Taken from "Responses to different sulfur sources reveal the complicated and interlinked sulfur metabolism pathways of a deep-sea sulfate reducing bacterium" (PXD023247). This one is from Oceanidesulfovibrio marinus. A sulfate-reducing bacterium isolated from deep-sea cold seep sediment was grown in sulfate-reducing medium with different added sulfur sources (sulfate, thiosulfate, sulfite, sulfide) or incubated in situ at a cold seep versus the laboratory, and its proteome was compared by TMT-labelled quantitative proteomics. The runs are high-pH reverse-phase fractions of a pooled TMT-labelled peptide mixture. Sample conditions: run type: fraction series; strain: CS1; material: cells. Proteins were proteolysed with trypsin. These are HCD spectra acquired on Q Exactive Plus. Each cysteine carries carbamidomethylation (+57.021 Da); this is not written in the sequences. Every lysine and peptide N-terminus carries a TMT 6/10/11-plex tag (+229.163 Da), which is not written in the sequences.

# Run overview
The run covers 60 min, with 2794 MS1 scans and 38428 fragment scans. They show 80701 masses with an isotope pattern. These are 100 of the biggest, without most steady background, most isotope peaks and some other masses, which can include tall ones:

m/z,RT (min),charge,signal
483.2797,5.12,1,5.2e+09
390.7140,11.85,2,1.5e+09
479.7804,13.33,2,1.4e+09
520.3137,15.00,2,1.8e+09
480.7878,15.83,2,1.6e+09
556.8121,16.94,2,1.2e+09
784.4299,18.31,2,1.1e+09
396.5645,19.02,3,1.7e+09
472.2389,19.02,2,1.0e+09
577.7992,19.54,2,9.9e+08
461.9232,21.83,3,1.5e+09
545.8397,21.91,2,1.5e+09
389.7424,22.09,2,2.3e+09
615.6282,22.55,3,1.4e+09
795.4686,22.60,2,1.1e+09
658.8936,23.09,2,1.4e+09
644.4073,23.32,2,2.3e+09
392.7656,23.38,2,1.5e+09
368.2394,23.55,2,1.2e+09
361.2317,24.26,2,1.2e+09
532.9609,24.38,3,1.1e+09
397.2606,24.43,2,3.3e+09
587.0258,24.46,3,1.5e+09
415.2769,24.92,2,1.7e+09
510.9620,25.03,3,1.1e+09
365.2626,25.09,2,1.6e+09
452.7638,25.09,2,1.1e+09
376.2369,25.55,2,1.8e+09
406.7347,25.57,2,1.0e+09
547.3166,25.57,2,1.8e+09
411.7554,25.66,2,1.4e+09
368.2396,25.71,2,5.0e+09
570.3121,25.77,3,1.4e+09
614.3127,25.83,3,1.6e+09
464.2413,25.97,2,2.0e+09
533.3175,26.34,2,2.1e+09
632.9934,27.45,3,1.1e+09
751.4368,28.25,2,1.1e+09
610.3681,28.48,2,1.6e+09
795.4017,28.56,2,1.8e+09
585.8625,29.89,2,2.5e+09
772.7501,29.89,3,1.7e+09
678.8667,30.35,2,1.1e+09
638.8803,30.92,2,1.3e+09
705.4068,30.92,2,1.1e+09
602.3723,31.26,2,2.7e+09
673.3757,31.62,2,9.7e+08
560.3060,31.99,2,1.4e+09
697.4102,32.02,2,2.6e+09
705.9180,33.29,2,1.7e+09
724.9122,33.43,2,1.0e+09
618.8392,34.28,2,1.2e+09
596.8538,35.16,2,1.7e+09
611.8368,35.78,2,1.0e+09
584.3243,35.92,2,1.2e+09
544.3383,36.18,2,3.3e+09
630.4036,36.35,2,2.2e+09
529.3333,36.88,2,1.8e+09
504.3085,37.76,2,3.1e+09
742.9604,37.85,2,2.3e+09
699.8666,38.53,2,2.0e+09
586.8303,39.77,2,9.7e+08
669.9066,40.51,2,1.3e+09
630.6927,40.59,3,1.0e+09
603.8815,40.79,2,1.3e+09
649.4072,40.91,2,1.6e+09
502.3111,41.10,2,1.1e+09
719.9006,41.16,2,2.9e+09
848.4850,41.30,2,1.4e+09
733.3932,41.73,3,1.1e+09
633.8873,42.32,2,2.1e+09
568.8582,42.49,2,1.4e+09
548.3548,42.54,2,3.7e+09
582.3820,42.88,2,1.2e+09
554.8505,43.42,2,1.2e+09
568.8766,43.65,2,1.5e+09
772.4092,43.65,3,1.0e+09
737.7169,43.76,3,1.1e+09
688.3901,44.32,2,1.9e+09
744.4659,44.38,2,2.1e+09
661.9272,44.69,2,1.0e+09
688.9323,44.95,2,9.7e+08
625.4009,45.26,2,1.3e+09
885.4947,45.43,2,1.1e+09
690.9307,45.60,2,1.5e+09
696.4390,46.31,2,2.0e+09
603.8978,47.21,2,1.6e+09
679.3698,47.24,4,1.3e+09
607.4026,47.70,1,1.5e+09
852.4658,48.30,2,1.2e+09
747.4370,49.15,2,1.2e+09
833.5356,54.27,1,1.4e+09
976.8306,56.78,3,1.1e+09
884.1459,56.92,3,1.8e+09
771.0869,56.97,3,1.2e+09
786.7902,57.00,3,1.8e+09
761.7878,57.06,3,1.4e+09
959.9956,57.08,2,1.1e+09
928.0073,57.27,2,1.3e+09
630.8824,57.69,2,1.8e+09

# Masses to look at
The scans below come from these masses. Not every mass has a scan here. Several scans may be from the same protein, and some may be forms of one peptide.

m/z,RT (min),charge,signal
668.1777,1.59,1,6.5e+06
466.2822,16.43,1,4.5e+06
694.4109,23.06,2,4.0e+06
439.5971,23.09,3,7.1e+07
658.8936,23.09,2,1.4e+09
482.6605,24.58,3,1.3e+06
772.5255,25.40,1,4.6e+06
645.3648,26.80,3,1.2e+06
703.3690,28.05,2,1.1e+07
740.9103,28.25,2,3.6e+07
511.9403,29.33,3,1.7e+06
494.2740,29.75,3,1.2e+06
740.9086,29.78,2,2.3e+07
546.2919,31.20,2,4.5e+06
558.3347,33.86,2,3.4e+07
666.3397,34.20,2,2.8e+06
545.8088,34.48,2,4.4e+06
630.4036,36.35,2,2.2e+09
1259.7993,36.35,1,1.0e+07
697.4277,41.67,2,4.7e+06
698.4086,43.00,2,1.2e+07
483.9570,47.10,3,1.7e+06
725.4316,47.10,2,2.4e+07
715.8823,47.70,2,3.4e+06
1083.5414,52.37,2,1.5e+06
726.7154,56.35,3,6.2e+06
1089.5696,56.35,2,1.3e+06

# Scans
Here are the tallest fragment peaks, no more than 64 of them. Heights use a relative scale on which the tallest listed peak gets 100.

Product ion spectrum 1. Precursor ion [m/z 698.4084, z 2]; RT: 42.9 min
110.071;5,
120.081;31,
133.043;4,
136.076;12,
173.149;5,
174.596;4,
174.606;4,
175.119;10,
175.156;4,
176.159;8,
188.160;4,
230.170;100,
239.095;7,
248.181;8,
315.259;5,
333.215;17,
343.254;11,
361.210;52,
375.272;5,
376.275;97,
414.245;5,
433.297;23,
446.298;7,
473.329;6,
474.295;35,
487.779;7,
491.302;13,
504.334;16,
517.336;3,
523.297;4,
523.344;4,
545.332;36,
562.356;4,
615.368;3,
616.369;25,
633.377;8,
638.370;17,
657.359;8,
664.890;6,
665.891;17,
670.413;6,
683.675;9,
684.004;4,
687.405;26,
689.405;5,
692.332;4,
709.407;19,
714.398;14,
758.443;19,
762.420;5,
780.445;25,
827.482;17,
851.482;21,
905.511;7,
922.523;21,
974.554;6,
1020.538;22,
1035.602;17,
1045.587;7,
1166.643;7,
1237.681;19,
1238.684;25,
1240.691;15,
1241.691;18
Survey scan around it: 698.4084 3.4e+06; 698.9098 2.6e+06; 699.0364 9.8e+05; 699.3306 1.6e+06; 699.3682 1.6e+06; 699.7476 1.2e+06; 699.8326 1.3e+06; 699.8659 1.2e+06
Candidates:
1. MLAAAAFDK (0.99)
Protein: Glycosyltransferase (E8L03_13075, A0ABX6NGQ2)
Fragment annotation: 376.28 = y1 | 491.30 = y2 | 638.37 = y3 | 709.41 = y4 | 780.45 = y5 | 851.48 = y6 | 922.52 = y7 | 1035.60 = y8 | 361.21 = b1 | 474.30 = b2 | 545.33 = b3 | 616.37 = b4 | 687.41 = b5 | 758.44 = b6 | 905.51 = b7 | 1020.54 = b8 | 333.22 = a1 | 446.30 = a2 | 517.34 = a3 | 689.41 = prec-H2O^2 | 120.08 = imm F | 230.17 = intact tag

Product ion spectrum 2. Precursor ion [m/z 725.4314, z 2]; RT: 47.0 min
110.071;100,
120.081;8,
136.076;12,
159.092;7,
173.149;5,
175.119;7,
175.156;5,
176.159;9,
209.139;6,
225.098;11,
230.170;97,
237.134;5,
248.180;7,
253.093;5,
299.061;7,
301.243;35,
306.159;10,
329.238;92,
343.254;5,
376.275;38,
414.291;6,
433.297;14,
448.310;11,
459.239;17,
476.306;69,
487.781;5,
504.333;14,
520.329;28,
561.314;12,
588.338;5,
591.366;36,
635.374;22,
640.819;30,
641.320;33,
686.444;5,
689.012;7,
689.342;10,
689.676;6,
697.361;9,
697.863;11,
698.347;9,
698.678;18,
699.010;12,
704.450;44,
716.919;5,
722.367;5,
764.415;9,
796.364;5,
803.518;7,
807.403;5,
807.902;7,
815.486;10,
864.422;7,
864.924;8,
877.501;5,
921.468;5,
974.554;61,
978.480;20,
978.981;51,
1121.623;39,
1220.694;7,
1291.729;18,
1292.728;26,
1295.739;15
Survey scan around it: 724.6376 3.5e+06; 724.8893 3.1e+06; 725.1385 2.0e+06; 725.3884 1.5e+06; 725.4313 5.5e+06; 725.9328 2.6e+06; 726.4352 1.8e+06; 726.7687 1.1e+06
Candidates:
1. VFPLEMQK (0.99)
Protein: ABC transporter ATP-binding protein (DQK91_04925, A0A6P1ZK92)
Fragment annotation: 376.28 = y1 | 504.33 = y2 | 635.37 = y3 | 764.42 = y4 | 877.50 = y5 | 974.55 = y6 | 487.78 = y6^2 | 1121.62 = y7 | 561.31 = y7^2 | 329.24 = b1 | 476.31 = b2 | 686.44 = b4 | 815.49 = b5 | 301.24 = a1 | 448.31 = a2 | 716.92 = prec-NH3^2 | 120.08 = imm F | 230.17 = intact tag

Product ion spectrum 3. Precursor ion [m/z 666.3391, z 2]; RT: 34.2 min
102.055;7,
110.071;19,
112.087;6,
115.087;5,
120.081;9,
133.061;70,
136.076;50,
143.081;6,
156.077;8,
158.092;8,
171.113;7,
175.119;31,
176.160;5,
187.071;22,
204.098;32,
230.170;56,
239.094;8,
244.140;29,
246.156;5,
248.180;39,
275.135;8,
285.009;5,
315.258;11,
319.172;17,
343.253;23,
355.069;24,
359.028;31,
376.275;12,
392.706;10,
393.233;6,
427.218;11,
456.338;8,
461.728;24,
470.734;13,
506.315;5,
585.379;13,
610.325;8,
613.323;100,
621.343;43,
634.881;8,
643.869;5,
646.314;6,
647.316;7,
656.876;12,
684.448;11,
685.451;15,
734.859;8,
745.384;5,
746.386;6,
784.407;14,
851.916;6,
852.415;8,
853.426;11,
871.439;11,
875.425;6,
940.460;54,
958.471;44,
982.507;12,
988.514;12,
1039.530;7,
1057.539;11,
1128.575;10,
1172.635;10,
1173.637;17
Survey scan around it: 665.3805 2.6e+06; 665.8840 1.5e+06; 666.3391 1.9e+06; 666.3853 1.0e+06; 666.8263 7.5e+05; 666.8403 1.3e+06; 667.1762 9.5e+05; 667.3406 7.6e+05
Candidates:
1. YLDYSSVAAN (0.99)
Protein: ABC transporter ATP-binding protein (DQK91_04925, A0A6P1ZK92)
Fragment annotation: 133.06 = y1 | 204.10 = y2 | 275.14 = y3 | 393.23 = b1 | 506.32 = b2 | 621.34 = b3 | 784.41 = b4 | 871.44 = b5 | 958.47 = b6 | 1057.54 = b7 | 1128.58 = b8 | 187.07 = y2-NH3 | 853.43 = b5-H2O | 940.46 = b6-H2O | 1039.53 = b7-H2O | 136.08 = imm Y | 230.17 = intact tag

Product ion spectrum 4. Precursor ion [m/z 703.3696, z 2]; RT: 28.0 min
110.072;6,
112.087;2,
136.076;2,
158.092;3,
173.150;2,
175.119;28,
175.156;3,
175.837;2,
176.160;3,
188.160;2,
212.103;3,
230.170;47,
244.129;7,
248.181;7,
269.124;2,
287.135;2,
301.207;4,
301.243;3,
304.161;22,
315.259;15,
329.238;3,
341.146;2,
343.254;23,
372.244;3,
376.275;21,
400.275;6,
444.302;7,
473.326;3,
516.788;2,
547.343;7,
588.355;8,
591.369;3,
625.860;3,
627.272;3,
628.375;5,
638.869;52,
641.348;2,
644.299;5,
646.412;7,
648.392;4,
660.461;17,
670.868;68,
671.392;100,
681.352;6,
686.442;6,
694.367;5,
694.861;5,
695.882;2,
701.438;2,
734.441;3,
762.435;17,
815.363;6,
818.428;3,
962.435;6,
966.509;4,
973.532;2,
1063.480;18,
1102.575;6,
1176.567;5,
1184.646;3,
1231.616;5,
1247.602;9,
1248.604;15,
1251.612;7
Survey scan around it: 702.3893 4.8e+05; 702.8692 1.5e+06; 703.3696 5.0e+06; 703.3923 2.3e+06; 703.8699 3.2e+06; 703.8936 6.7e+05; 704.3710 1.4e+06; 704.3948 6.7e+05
Candidates:
1. ITFGNPNEER (0.99)
Protein: ABC transporter ATP-binding protein (DQK91_04925, A0A6P1ZK92)
Fragment annotation: 175.12 = y1 | 304.16 = y2 | 644.30 = y5 | 815.36 = y7 | 962.44 = y8 | 1063.48 = y9 | 343.25 = b1 | 444.30 = b2 | 591.37 = b3 | 648.39 = b4 | 762.44 = b5 | 973.53 = b7 | 1102.58 = b8 | 1231.62 = b9 | 158.09 = y1-NH3 | 287.14 = y2-NH3 | 627.27 = y5-NH3 | 315.26 = a1 | 734.44 = a5 | 694.37 = prec-H2O^2 | 694.86 = prec-NH3^2 | 269.12 = int. GNP | 341.15 = int. PNE | 112.09 = imm R-NH3 | 230.17 = intact tag

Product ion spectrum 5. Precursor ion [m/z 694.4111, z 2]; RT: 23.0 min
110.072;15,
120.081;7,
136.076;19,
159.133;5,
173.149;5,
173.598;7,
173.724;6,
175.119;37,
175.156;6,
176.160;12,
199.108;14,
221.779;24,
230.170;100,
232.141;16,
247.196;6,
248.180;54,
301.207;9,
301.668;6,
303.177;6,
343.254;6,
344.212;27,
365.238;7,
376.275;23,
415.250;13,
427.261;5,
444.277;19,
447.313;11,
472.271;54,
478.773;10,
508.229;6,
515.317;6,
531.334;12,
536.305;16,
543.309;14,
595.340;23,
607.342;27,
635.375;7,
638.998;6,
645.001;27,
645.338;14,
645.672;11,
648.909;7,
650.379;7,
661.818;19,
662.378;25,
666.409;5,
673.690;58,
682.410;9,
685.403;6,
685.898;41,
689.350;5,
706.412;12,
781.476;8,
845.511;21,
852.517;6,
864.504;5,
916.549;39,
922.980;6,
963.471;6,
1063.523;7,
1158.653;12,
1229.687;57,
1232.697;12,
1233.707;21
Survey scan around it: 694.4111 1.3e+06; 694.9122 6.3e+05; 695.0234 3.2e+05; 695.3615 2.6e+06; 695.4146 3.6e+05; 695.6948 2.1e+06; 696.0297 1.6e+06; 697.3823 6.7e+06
Candidates:
1. NQPLVCKA (0.98)
Protein: Transcriptional regulator (DQK91_08620, A0A6P1ZL39)
Fragment annotation: 447.31 = y2 | 607.34 = y3 | 706.41 = y4 | 916.55 = y6 | 344.21 = b1 | 472.27 = b2 | 682.41 = b4 | 781.48 = b5 | 444.28 = a2 | 685.40 = prec-H2O^2 | 685.90 = prec-NH3^2 | 230.17 = intact tag

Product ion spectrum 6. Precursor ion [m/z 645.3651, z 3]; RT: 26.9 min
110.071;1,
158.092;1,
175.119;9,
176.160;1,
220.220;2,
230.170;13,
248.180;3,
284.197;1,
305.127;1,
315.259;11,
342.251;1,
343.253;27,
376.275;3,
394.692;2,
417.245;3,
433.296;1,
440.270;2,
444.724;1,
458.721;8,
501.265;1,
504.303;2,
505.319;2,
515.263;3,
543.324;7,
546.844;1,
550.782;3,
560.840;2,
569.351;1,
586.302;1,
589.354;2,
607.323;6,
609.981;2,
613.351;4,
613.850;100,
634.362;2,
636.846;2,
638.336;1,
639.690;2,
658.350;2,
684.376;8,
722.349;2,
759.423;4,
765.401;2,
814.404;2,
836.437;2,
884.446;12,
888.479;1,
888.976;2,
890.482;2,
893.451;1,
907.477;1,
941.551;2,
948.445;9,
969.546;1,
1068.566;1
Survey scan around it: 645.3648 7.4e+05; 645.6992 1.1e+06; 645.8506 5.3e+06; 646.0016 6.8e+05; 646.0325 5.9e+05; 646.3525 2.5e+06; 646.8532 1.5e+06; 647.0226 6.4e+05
Candidates:
1. KYEQLGPQDIER (0.90)
Protein: Glycosyltransferase (E8L03_13075, A0ABX6NGQ2)
Fragment annotation: 175.12 = y1 | 417.25 = y3 | 814.40 = y7 | 440.27 = b3^2 | 504.30 = b4^2 | 560.84 = b5^2 | 589.35 = b6^2 | 759.42 = b9^2 | 158.09 = y1-NH3 | 639.69 = prec-NH3^3 | 230.17 = intact tag

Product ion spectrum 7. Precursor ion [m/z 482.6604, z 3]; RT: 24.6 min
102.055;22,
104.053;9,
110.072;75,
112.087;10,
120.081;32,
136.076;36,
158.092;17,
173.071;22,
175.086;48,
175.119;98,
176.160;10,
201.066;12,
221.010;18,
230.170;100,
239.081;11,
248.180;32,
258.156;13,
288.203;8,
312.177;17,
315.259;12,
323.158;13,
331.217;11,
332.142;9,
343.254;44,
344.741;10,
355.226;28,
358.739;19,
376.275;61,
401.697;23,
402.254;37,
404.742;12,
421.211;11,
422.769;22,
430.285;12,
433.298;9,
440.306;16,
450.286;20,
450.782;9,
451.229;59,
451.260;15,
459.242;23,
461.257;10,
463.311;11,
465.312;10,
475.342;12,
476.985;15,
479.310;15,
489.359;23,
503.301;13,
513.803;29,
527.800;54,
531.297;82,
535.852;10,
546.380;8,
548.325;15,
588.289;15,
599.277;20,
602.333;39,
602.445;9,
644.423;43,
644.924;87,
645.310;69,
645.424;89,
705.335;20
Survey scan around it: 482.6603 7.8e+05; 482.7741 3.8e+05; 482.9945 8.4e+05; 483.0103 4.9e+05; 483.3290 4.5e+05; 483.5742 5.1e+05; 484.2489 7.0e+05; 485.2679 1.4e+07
Candidates:
1. KLAEGIK (0.85)
Protein: Transcriptional regulator (DQK91_08620, A0A6P1ZL39)
Fragment annotation: 376.28 = y1 | 489.36 = y2 | 546.38 = y3 | 479.31 = b5^2 | 535.85 = b6^2 | 476.99 = prec-NH3^3 | 102.06 = imm E | 230.17 = intact tag

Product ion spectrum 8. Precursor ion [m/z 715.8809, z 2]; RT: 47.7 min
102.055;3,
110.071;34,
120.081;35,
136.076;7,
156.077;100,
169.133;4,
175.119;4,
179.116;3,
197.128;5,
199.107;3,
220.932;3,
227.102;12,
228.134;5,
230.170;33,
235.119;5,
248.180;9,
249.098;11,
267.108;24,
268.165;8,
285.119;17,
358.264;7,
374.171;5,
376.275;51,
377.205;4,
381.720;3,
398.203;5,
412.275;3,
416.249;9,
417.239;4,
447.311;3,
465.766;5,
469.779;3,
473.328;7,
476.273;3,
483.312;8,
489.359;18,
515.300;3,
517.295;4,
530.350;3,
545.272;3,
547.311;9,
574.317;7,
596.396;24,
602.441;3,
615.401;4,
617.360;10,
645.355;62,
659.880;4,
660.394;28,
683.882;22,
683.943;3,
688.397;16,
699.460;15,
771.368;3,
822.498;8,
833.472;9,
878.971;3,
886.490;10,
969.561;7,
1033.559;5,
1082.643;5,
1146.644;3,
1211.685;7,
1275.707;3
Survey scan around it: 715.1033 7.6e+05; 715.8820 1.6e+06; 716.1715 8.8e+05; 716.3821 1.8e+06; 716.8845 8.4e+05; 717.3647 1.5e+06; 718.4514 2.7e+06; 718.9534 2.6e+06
Candidates:
1. M[Oxidation]VALPEFLEH (0.99)
Protein: ABC transporter ATP-binding protein (DQK91_04925, A0A6P1ZK92)
Fragment annotation: 156.08 = y1 | 285.12 = y2 | 398.20 = y3 | 545.27 = y4 | 771.37 = y6 | 377.21 = b1 | 476.27 = b2 | 547.31 = b3 | 660.39 = b4 | 886.49 = b6 | 1033.56 = b7 | 1146.64 = b8 | 267.11 = y2-H2O | 412.28 = b2-CH4SO | 483.31 = b3-CH4SO | 596.40 = b4-CH4SO | 969.56 = b7-CH4SO | 1082.64 = b8-CH4SO | 1211.69 = b9-CH4SO | 683.88 = prec-CH4SO^2 | 374.17 = int. PEF | 102.06 = imm E | 110.07 = imm H | 120.08 = imm F | 230.17 = intact tag

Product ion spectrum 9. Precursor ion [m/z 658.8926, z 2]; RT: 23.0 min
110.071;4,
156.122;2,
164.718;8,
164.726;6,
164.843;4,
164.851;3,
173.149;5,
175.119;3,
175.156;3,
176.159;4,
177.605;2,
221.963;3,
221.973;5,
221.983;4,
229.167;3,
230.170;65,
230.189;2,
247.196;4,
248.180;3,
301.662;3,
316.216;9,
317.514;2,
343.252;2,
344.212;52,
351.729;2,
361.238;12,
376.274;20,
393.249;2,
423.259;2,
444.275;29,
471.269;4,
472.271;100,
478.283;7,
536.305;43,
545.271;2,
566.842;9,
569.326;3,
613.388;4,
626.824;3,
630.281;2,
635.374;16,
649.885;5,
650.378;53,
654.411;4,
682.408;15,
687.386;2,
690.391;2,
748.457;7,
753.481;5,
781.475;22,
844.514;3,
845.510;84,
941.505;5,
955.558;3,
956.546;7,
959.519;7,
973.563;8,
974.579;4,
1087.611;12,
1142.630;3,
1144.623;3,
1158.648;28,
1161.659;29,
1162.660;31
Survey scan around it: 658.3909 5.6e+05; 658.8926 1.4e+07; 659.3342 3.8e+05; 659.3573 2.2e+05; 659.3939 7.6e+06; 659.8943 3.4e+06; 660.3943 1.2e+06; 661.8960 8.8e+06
Compared with scan 5, the neutral mass is about 71.04 Da lighter. Recurring here: scan 5's b1, b2, b4 and b5. Shifted by that mass: scan 5's y2 to 376.27 (y1 here), y3 to 536.31 (y2 here), y4 to 635.37 (y3 here), y6 to 845.51 (y5 here).
Candidates:
1. NQPLVCK (0.99)
Protein: Transcriptional regulator (DQK91_08620, A0A6P1ZL39)
Fragment annotation: 376.27 = y1 | 536.31 = y2 | 635.37 = y3 | 748.46 = y4 | 845.51 = y5 | 423.26 = y5^2 | 973.56 = y6 | 344.21 = b1 | 472.27 = b2 | 569.33 = b3 | 682.41 = b4 | 781.48 = b5 | 941.51 = b6 | 956.55 = y6-NH3 | 316.22 = a1 | 444.28 = a2 | 654.41 = a4 | 753.48 = a5 | 649.89 = prec-H2O^2 | 650.38 = prec-NH3^2 | 230.17 = intact tag

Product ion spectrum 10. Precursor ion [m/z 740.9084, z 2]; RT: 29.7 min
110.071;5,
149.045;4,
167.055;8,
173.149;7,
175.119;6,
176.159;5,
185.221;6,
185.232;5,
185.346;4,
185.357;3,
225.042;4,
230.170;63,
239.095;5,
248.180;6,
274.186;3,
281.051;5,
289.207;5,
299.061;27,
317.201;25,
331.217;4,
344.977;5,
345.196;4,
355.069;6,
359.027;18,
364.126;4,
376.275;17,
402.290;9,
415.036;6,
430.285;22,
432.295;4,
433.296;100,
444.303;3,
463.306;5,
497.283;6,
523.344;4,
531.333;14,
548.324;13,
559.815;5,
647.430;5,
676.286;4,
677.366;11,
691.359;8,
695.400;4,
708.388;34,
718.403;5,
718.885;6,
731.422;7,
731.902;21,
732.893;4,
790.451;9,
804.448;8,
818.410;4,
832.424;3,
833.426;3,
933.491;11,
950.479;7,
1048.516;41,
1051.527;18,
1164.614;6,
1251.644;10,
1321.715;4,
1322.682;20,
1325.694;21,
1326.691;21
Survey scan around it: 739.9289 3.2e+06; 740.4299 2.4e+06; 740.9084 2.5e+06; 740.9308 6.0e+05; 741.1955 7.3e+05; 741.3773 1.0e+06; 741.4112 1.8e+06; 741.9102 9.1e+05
Candidates:
1. SITCLEN[Deamidated]GK (0.99)
Protein: Transcriptional regulator (DQK91_08620, A0A6P1ZL39)
Fragment annotation: 376.28 = y1 | 433.30 = y2 | 548.32 = y3 | 677.37 = y4 | 790.45 = y5 | 950.48 = y6 | 1051.53 = y7 | 1164.61 = y8 | 317.20 = b1 | 430.29 = b2 | 531.33 = b3 | 691.36 = b4 | 804.45 = b5 | 933.49 = b6 | 1048.52 = b7 | 289.21 = a1 | 402.29 = a2 | 731.90 = prec-H2O^2 | 230.17 = intact tag

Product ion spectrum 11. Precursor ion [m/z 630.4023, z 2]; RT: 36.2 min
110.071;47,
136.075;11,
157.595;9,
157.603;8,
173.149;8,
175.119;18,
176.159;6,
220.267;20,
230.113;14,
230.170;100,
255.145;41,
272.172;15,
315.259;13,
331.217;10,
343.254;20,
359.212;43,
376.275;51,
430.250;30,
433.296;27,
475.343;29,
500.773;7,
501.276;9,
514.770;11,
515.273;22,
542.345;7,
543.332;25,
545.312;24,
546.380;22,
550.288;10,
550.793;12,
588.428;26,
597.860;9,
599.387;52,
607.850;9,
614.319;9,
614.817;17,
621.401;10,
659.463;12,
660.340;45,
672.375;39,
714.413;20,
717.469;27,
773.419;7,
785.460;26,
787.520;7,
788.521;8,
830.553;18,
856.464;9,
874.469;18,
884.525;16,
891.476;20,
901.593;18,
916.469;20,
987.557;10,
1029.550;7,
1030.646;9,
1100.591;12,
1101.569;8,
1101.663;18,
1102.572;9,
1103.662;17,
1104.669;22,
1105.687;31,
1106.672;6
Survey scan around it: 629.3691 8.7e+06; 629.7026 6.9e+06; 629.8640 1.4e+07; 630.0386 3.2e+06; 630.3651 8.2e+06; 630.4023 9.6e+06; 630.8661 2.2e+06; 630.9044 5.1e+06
Candidates:
1. EALEIVK (0.99)
Protein: Transcriptional regulator (DQK91_08620, A0A6P1ZL39)
Fragment annotation: 376.28 = y1 | 475.34 = y2 | 588.43 = y3 | 717.47 = y4 | 830.55 = y5 | 901.59 = y6 | 359.21 = b1 | 430.25 = b2 | 543.33 = b3 | 672.38 = b4 | 785.46 = b5 | 884.53 = b6 | 331.22 = a1 | 621.40 = prec-H2O^2 | 230.17 = intact tag
Likely co-fragmented peptide: GIAAYADHAQILGK (3+), giving 433.30 = y2 | 542.35 = b4 | 546.38 = y3 | 659.46 = y4 | 787.52 = y5 | 891.48 = b7

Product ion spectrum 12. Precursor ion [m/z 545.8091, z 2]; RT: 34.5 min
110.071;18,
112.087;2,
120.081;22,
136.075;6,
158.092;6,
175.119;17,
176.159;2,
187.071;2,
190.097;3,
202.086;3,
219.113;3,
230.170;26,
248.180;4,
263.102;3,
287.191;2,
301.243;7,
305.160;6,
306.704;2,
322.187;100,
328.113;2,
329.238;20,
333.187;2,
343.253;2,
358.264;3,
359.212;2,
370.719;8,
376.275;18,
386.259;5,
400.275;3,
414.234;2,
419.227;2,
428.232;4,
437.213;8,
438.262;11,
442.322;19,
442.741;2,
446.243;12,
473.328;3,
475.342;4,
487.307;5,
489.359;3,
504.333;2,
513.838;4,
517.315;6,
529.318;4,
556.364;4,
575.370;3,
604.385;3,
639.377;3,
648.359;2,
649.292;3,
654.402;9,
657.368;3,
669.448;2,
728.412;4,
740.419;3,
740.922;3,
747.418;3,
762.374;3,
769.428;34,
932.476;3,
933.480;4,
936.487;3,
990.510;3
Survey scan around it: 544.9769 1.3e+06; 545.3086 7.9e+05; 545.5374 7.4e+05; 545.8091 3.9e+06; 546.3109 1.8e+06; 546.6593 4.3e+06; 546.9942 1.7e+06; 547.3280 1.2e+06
Candidates:
1. VLPDDFR (0.90)
Protein: Glycosyltransferase (E8L03_13075, A0ABX6NGQ2)
Fragment annotation: 175.12 = y1 | 322.19 = y2 | 437.21 = y3 | 649.29 = y5 | 762.37 = y6 | 329.24 = b1 | 442.32 = b2 | 654.40 = b4 | 769.43 = b5 | 158.09 = y1-NH3 | 305.16 = y2-NH3 | 301.24 = a1 | 263.10 = int. DF | 328.11 = int. PDD | 112.09 = imm R-NH3 | 120.08 = imm F | 230.17 = intact tag

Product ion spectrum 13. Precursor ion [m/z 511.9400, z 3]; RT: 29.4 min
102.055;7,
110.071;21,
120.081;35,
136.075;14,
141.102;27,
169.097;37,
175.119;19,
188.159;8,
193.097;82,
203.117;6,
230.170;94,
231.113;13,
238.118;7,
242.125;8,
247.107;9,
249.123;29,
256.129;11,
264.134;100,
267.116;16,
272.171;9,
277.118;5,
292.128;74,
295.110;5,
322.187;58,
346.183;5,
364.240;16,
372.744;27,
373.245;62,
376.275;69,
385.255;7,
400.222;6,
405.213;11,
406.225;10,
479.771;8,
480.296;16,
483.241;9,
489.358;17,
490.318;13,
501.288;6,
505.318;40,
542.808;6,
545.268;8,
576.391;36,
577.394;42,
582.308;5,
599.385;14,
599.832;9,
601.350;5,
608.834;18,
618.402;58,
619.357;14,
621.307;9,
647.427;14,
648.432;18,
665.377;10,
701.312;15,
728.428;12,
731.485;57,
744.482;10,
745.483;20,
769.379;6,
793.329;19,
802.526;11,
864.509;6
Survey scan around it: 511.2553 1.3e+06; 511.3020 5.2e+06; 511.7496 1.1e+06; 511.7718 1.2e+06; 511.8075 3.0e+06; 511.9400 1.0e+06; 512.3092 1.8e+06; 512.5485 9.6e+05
Candidates:
1. GM[Oxidation]LYELVHGNR (0.90)
Protein: ABC transporter ATP-binding protein (DQK91_04925, A0A6P1ZK92)
Fragment annotation: 175.12 = y1 | 346.18 = y3 | 483.24 = y4 | 242.13 = y4^2 | 582.31 = y5 | 102.06 = imm E | 110.07 = imm H | 136.08 = imm Y | 230.17 = intact tag

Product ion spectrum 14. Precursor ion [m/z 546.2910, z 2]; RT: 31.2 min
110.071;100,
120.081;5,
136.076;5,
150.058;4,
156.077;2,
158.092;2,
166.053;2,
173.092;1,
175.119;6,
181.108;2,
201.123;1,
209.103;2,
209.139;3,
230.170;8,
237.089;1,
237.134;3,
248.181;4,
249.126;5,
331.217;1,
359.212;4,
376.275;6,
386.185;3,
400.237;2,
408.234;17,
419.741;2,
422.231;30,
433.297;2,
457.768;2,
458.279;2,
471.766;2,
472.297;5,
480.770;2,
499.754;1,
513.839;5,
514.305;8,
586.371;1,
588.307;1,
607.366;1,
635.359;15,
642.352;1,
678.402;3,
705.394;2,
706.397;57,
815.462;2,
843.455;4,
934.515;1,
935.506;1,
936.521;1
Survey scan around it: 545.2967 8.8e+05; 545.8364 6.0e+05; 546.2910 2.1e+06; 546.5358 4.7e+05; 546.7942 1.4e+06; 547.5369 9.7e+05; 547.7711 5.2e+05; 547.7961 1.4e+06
Candidates:
1. ELYAHVM (0.98)
Protein: ABC transporter ATP-binding protein (DQK91_04925, A0A6P1ZK92)
Fragment annotation: 150.06 = y1 | 249.13 = y2 | 386.19 = y3 | 359.21 = b1 | 472.30 = b2 | 635.36 = b3 | 706.40 = b4 | 843.46 = b5 | 422.23 = b5^2 | 471.77 = b6^2 | 331.22 = a1 | 607.37 = a3 | 678.40 = a4 | 815.46 = a5 | 181.11 = int. AH-CO | 209.10 = int. AH | 209.14 = int. HV-CO | 237.13 = int. HV | 110.07 = imm H | 136.08 = imm Y | 230.17 = intact tag

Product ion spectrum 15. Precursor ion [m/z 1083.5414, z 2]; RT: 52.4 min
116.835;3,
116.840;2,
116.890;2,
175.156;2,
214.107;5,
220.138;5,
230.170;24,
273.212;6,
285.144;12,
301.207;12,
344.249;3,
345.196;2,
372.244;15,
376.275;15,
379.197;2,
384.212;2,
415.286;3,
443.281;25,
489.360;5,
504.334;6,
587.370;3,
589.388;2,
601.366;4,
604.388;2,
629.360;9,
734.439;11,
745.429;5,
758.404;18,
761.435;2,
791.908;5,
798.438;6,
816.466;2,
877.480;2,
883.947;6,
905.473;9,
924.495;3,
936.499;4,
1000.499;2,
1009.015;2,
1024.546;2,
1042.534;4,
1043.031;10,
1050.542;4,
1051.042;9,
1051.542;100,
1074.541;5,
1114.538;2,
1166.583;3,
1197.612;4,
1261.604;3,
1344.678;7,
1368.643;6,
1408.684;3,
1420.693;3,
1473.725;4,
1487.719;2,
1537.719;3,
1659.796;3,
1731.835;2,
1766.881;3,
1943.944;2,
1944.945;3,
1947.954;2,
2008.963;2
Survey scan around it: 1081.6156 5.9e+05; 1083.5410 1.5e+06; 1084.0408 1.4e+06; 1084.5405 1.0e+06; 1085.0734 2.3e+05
Candidates: unknown

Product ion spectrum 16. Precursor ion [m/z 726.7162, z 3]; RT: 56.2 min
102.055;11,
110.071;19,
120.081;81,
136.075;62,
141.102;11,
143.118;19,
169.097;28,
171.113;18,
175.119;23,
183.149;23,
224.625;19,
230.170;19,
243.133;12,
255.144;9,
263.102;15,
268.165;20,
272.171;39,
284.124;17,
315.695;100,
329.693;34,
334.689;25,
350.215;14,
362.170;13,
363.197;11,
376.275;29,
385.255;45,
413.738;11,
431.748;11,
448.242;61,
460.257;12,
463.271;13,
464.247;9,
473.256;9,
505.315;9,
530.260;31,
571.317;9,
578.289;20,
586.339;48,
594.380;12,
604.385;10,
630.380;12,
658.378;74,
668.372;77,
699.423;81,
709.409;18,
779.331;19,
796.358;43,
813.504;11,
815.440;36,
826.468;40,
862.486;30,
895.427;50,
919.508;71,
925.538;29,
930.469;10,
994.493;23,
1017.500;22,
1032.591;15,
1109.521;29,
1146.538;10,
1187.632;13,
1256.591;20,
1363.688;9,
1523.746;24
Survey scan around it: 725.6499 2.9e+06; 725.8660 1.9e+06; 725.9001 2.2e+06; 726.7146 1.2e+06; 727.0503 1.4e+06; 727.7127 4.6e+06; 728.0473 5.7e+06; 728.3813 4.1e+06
Candidates:
1. ENLLYGLESDFPADIPR (0.99)
Protein: ABC transporter ATP-binding protein (DQK91_04925, A0A6P1ZK92)
Fragment annotation: 175.12 = y1 | 272.17 = y2 | 385.26 = y3 | 571.32 = y5 | 668.37 = y6 | 334.69 = y6^2 | 815.44 = y7 | 930.47 = y8 | 1017.50 = y9 | 1146.54 = y10 | 473.26 = b2 | 586.34 = b3 | 699.42 = b4 | 862.49 = b5 | 919.51 = b6 | 1032.59 = b7 | 1363.69 = b10 | 255.14 = y2-NH3 | 141.10 = int. PA-CO | 143.12 = int. GL-CO | 169.10 = int. PA | 171.11 = int. GL | 243.13 = int. LE | 263.10 = int. DF | 284.12 = int. PAD | 102.06 = imm E | 120.08 = imm F | 136.08 = imm Y | 230.17 = intact tag

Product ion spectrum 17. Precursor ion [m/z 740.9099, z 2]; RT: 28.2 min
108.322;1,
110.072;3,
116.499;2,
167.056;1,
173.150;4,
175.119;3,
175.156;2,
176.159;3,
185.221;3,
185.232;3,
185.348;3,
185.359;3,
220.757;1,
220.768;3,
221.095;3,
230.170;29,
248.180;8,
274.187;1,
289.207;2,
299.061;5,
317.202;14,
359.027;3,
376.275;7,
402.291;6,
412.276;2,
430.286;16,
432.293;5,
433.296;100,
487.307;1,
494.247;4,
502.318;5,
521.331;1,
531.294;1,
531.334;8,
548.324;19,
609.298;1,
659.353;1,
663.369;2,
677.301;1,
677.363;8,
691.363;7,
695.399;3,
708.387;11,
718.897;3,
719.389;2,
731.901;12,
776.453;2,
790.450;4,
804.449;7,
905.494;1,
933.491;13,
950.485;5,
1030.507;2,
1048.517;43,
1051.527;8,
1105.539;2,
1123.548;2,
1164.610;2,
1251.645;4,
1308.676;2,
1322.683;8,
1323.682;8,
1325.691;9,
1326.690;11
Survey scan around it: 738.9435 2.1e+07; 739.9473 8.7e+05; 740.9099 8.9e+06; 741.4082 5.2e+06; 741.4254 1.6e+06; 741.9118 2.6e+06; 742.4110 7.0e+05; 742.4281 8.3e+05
The same precursor as scan 10, but 2 min earlier. The peaks in common include that scan's y1, y2, y3, y4, y5, y6, y7 and y8.
Candidates:
1. SITCLEN[Deamidated]GK (0.99)
Protein: Transcriptional regulator (DQK91_08620, A0A6P1ZL39)
Fragment annotation: 376.28 = y1 | 433.30 = y2 | 548.32 = y3 | 677.36 = y4 | 790.45 = y5 | 950.49 = y6 | 1051.53 = y7 | 1164.61 = y8 | 317.20 = b1 | 430.29 = b2 | 531.33 = b3 | 691.36 = b4 | 804.45 = b5 | 933.49 = b6 | 1048.52 = b7 | 1105.54 = b8 | 531.29 = y3-NH3 | 659.35 = y4-H2O | 412.28 = b2-H2O | 1030.51 = b7-H2O | 289.21 = a1 | 402.29 = a2 | 663.37 = a4 | 776.45 = a5 | 905.49 = a6 | 731.90 = prec-H2O^2 | 230.17 = intact tag

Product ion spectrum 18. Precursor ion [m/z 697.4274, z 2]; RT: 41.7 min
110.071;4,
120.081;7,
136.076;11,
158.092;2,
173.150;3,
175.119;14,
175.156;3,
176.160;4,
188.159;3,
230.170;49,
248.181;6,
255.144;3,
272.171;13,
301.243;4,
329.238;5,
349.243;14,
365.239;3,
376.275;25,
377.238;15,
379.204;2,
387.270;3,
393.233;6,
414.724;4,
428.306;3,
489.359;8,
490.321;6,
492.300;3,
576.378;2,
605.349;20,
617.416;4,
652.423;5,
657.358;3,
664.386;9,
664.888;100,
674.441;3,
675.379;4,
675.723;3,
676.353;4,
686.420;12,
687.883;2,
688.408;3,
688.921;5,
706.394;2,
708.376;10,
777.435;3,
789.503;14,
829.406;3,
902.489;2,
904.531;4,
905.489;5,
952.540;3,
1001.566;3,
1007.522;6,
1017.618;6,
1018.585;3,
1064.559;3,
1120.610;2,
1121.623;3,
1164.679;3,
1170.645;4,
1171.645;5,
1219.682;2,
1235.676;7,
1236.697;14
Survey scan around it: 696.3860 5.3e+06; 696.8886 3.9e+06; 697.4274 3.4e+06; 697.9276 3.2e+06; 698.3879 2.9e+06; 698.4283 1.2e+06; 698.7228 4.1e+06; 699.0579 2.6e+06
Candidates:
1. FLDTAQLK (0.99)
Protein: ABC transporter ATP-binding protein (DQK91_04925, A0A6P1ZK92)
Fragment annotation: 376.28 = y1 | 489.36 = y2 | 617.42 = y3 | 789.50 = y5 | 904.53 = y6 | 1017.62 = y7 | 377.24 = b1 | 490.32 = b2 | 605.35 = b3 | 706.39 = b4 | 777.44 = b5 | 905.49 = b6 | 1018.59 = b7 | 349.24 = a1 | 688.92 = prec-NH3^2 | 120.08 = imm F | 230.17 = intact tag
Likely co-fragmented peptide: YVTDLGEIVR (2+), giving 175.12 = y1 | 387.27 = y3 | 492.30 = b2 | 686.42 = y6 | 708.38 = b4 | 902.49 = y8 | 1001.57 = y9 | 1007.52 = b7 | 1120.61 = b8 | 1219.68 = b9

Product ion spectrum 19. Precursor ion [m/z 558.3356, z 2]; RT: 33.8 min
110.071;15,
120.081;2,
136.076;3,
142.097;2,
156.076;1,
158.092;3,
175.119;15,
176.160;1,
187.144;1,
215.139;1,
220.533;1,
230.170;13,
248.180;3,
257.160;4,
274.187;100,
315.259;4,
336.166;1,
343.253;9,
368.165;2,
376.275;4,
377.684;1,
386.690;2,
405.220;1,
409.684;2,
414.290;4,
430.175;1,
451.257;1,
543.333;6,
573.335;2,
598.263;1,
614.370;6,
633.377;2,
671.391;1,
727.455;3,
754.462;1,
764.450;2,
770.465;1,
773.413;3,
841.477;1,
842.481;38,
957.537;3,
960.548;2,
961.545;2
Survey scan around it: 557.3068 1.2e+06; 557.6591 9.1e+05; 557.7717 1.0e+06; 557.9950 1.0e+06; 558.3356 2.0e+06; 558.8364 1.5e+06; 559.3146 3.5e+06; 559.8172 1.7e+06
Candidates:
1. IAEALDVR (0.99)
Protein: Glycosyltransferase (E8L03_13075, A0ABX6NGQ2)
Fragment annotation: 175.12 = y1 | 274.19 = y2 | 573.34 = y5 | 773.41 = y7 | 343.25 = b1 | 414.29 = b2 | 543.33 = b3 | 614.37 = b4 | 727.46 = b5 | 842.48 = b6 | 158.09 = y1-NH3 | 257.16 = y2-NH3 | 315.26 = a1 | 230.17 = intact tag

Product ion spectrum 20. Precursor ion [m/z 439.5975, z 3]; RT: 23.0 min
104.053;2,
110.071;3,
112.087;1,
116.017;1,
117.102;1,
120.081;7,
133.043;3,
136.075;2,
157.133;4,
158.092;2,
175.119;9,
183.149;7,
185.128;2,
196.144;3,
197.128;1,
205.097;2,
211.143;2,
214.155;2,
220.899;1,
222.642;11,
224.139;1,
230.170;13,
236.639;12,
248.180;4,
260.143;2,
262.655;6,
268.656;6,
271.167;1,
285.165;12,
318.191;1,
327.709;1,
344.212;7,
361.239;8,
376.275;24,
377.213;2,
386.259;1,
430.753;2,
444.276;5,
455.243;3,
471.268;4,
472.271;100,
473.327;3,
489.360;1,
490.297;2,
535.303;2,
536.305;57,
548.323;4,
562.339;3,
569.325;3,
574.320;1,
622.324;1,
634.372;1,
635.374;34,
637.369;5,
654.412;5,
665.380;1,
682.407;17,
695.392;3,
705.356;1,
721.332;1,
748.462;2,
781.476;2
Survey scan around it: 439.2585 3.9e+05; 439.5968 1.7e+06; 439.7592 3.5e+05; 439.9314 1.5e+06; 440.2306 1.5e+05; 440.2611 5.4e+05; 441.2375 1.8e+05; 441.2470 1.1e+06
Same neutral mass as scan 9, at another charge and at about the same time. Recurring here: scan 9's b2, b3, b4, b5, y1, y2, y3 and y4.
Candidates:
1. NQPLVCK (0.99)
Protein: Transcriptional regulator (DQK91_08620, A0A6P1ZL39)
Fragment annotation: 376.28 = y1 | 536.31 = y2 | 268.66 = y2^2 | 635.37 = y3 | 318.19 = y3^2 | 748.46 = y4 | 344.21 = b1 | 472.27 = b2 | 569.33 = b3 | 682.41 = b4 | 781.48 = b5 | 260.14 = y2-NH3^2 | 455.24 = b2-NH3 | 665.38 = b4-NH3 | 444.28 = a2 | 654.41 = a4 | 183.15 = int. PL-CO | 211.14 = int. PL | 133.04 = imm C(cam) | 230.17 = intact tag

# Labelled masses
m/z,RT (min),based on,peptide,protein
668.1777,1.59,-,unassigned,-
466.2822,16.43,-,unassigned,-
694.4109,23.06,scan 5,NQPLVCKA,Transcriptional regulator (A0A6P1ZL39)
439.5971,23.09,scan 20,NQPLVCK,Transcriptional regulator (A0A6P1ZL39)
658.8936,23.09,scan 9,NQPLVCK,Transcriptional regulator (A0A6P1ZL39)
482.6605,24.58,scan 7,KLAEGIK,Transcriptional regulator (A0A6P1ZL39)
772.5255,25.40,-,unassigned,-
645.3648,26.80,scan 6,KYEQLGPQDIER,Glycosyltransferase (A0ABX6NGQ2)
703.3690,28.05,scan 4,ITFGNPNEER,ABC transporter ATP-binding protein (A0A6P1ZK92)
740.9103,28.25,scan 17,SITCLEN[Deamidated]GK,Transcriptional regulator (A0A6P1ZL39)
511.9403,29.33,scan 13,GM[Oxidation]LYELVHGNR,ABC transporter ATP-binding protein (A0A6P1ZK92)
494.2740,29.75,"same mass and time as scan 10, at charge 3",SITCLEN[Deamidated]GK,Transcriptional regulator (A0A6P1ZL39)
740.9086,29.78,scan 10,SITCLEN[Deamidated]GK,Transcriptional regulator (A0A6P1ZL39)
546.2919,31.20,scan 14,ELYAHVM,ABC transporter ATP-binding protein (A0A6P1ZK92)
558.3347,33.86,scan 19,IAEALDVR,Glycosyltransferase (A0ABX6NGQ2)
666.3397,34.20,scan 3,YLDYSSVAAN,ABC transporter ATP-binding protein (A0A6P1ZK92)
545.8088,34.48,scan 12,VLPDDFR,Glycosyltransferase (A0ABX6NGQ2)
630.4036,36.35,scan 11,EALEIVK,Transcriptional regulator (A0A6P1ZL39)
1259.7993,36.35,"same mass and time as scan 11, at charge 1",EALEIVK,Transcriptional regulator (A0A6P1ZL39)
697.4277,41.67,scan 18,FLDTAQLK,ABC transporter ATP-binding protein (A0A6P1ZK92)
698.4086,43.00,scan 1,MLAAAAFDK,Glycosyltransferase (A0ABX6NGQ2)
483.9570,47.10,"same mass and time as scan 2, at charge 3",VFPLEMQK,ABC transporter ATP-binding protein (A0A6P1ZK92)
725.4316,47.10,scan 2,VFPLEMQK,ABC transporter ATP-binding protein (A0A6P1ZK92)
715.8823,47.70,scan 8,M[Oxidation]VALPEFLEH,ABC transporter ATP-binding protein (A0A6P1ZK92)
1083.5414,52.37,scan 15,unassigned,-
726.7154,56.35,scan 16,ENLLYGLESDFPADIPR,ABC transporter ATP-binding protein (A0A6P1ZK92)
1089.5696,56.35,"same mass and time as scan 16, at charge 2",ENLLYGLESDFPADIPR,ABC transporter ATP-binding protein (A0A6P1ZK92)

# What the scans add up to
- Scans 1, 6, 12 and 19: 4 peptides of Glycosyltransferase (E8L03_13075, A0ABX6NGQ2). These scans cover residues 184-191, 467-473, 564-572 and 900-911 of its 950 residues.
- Scans 2, 3, 4, 8, 13, 14, 16 and 18: 8 peptides of ABC transporter ATP-binding protein (DQK91_04925, A0A6P1ZK92). These scans cover residues 34-41, 95-101, 429-445, 523-542, 557-564, 642-651 and 829-839 of its 841 residues.
- Scans 5, 7, 9, 10, 11, 17 and 20: 5 peptides of Transcriptional regulator (DQK91_08620, A0A6P1ZL39). These scans cover residues 7-13, 32-38, 64-72 and 101-108 of its 129 residues.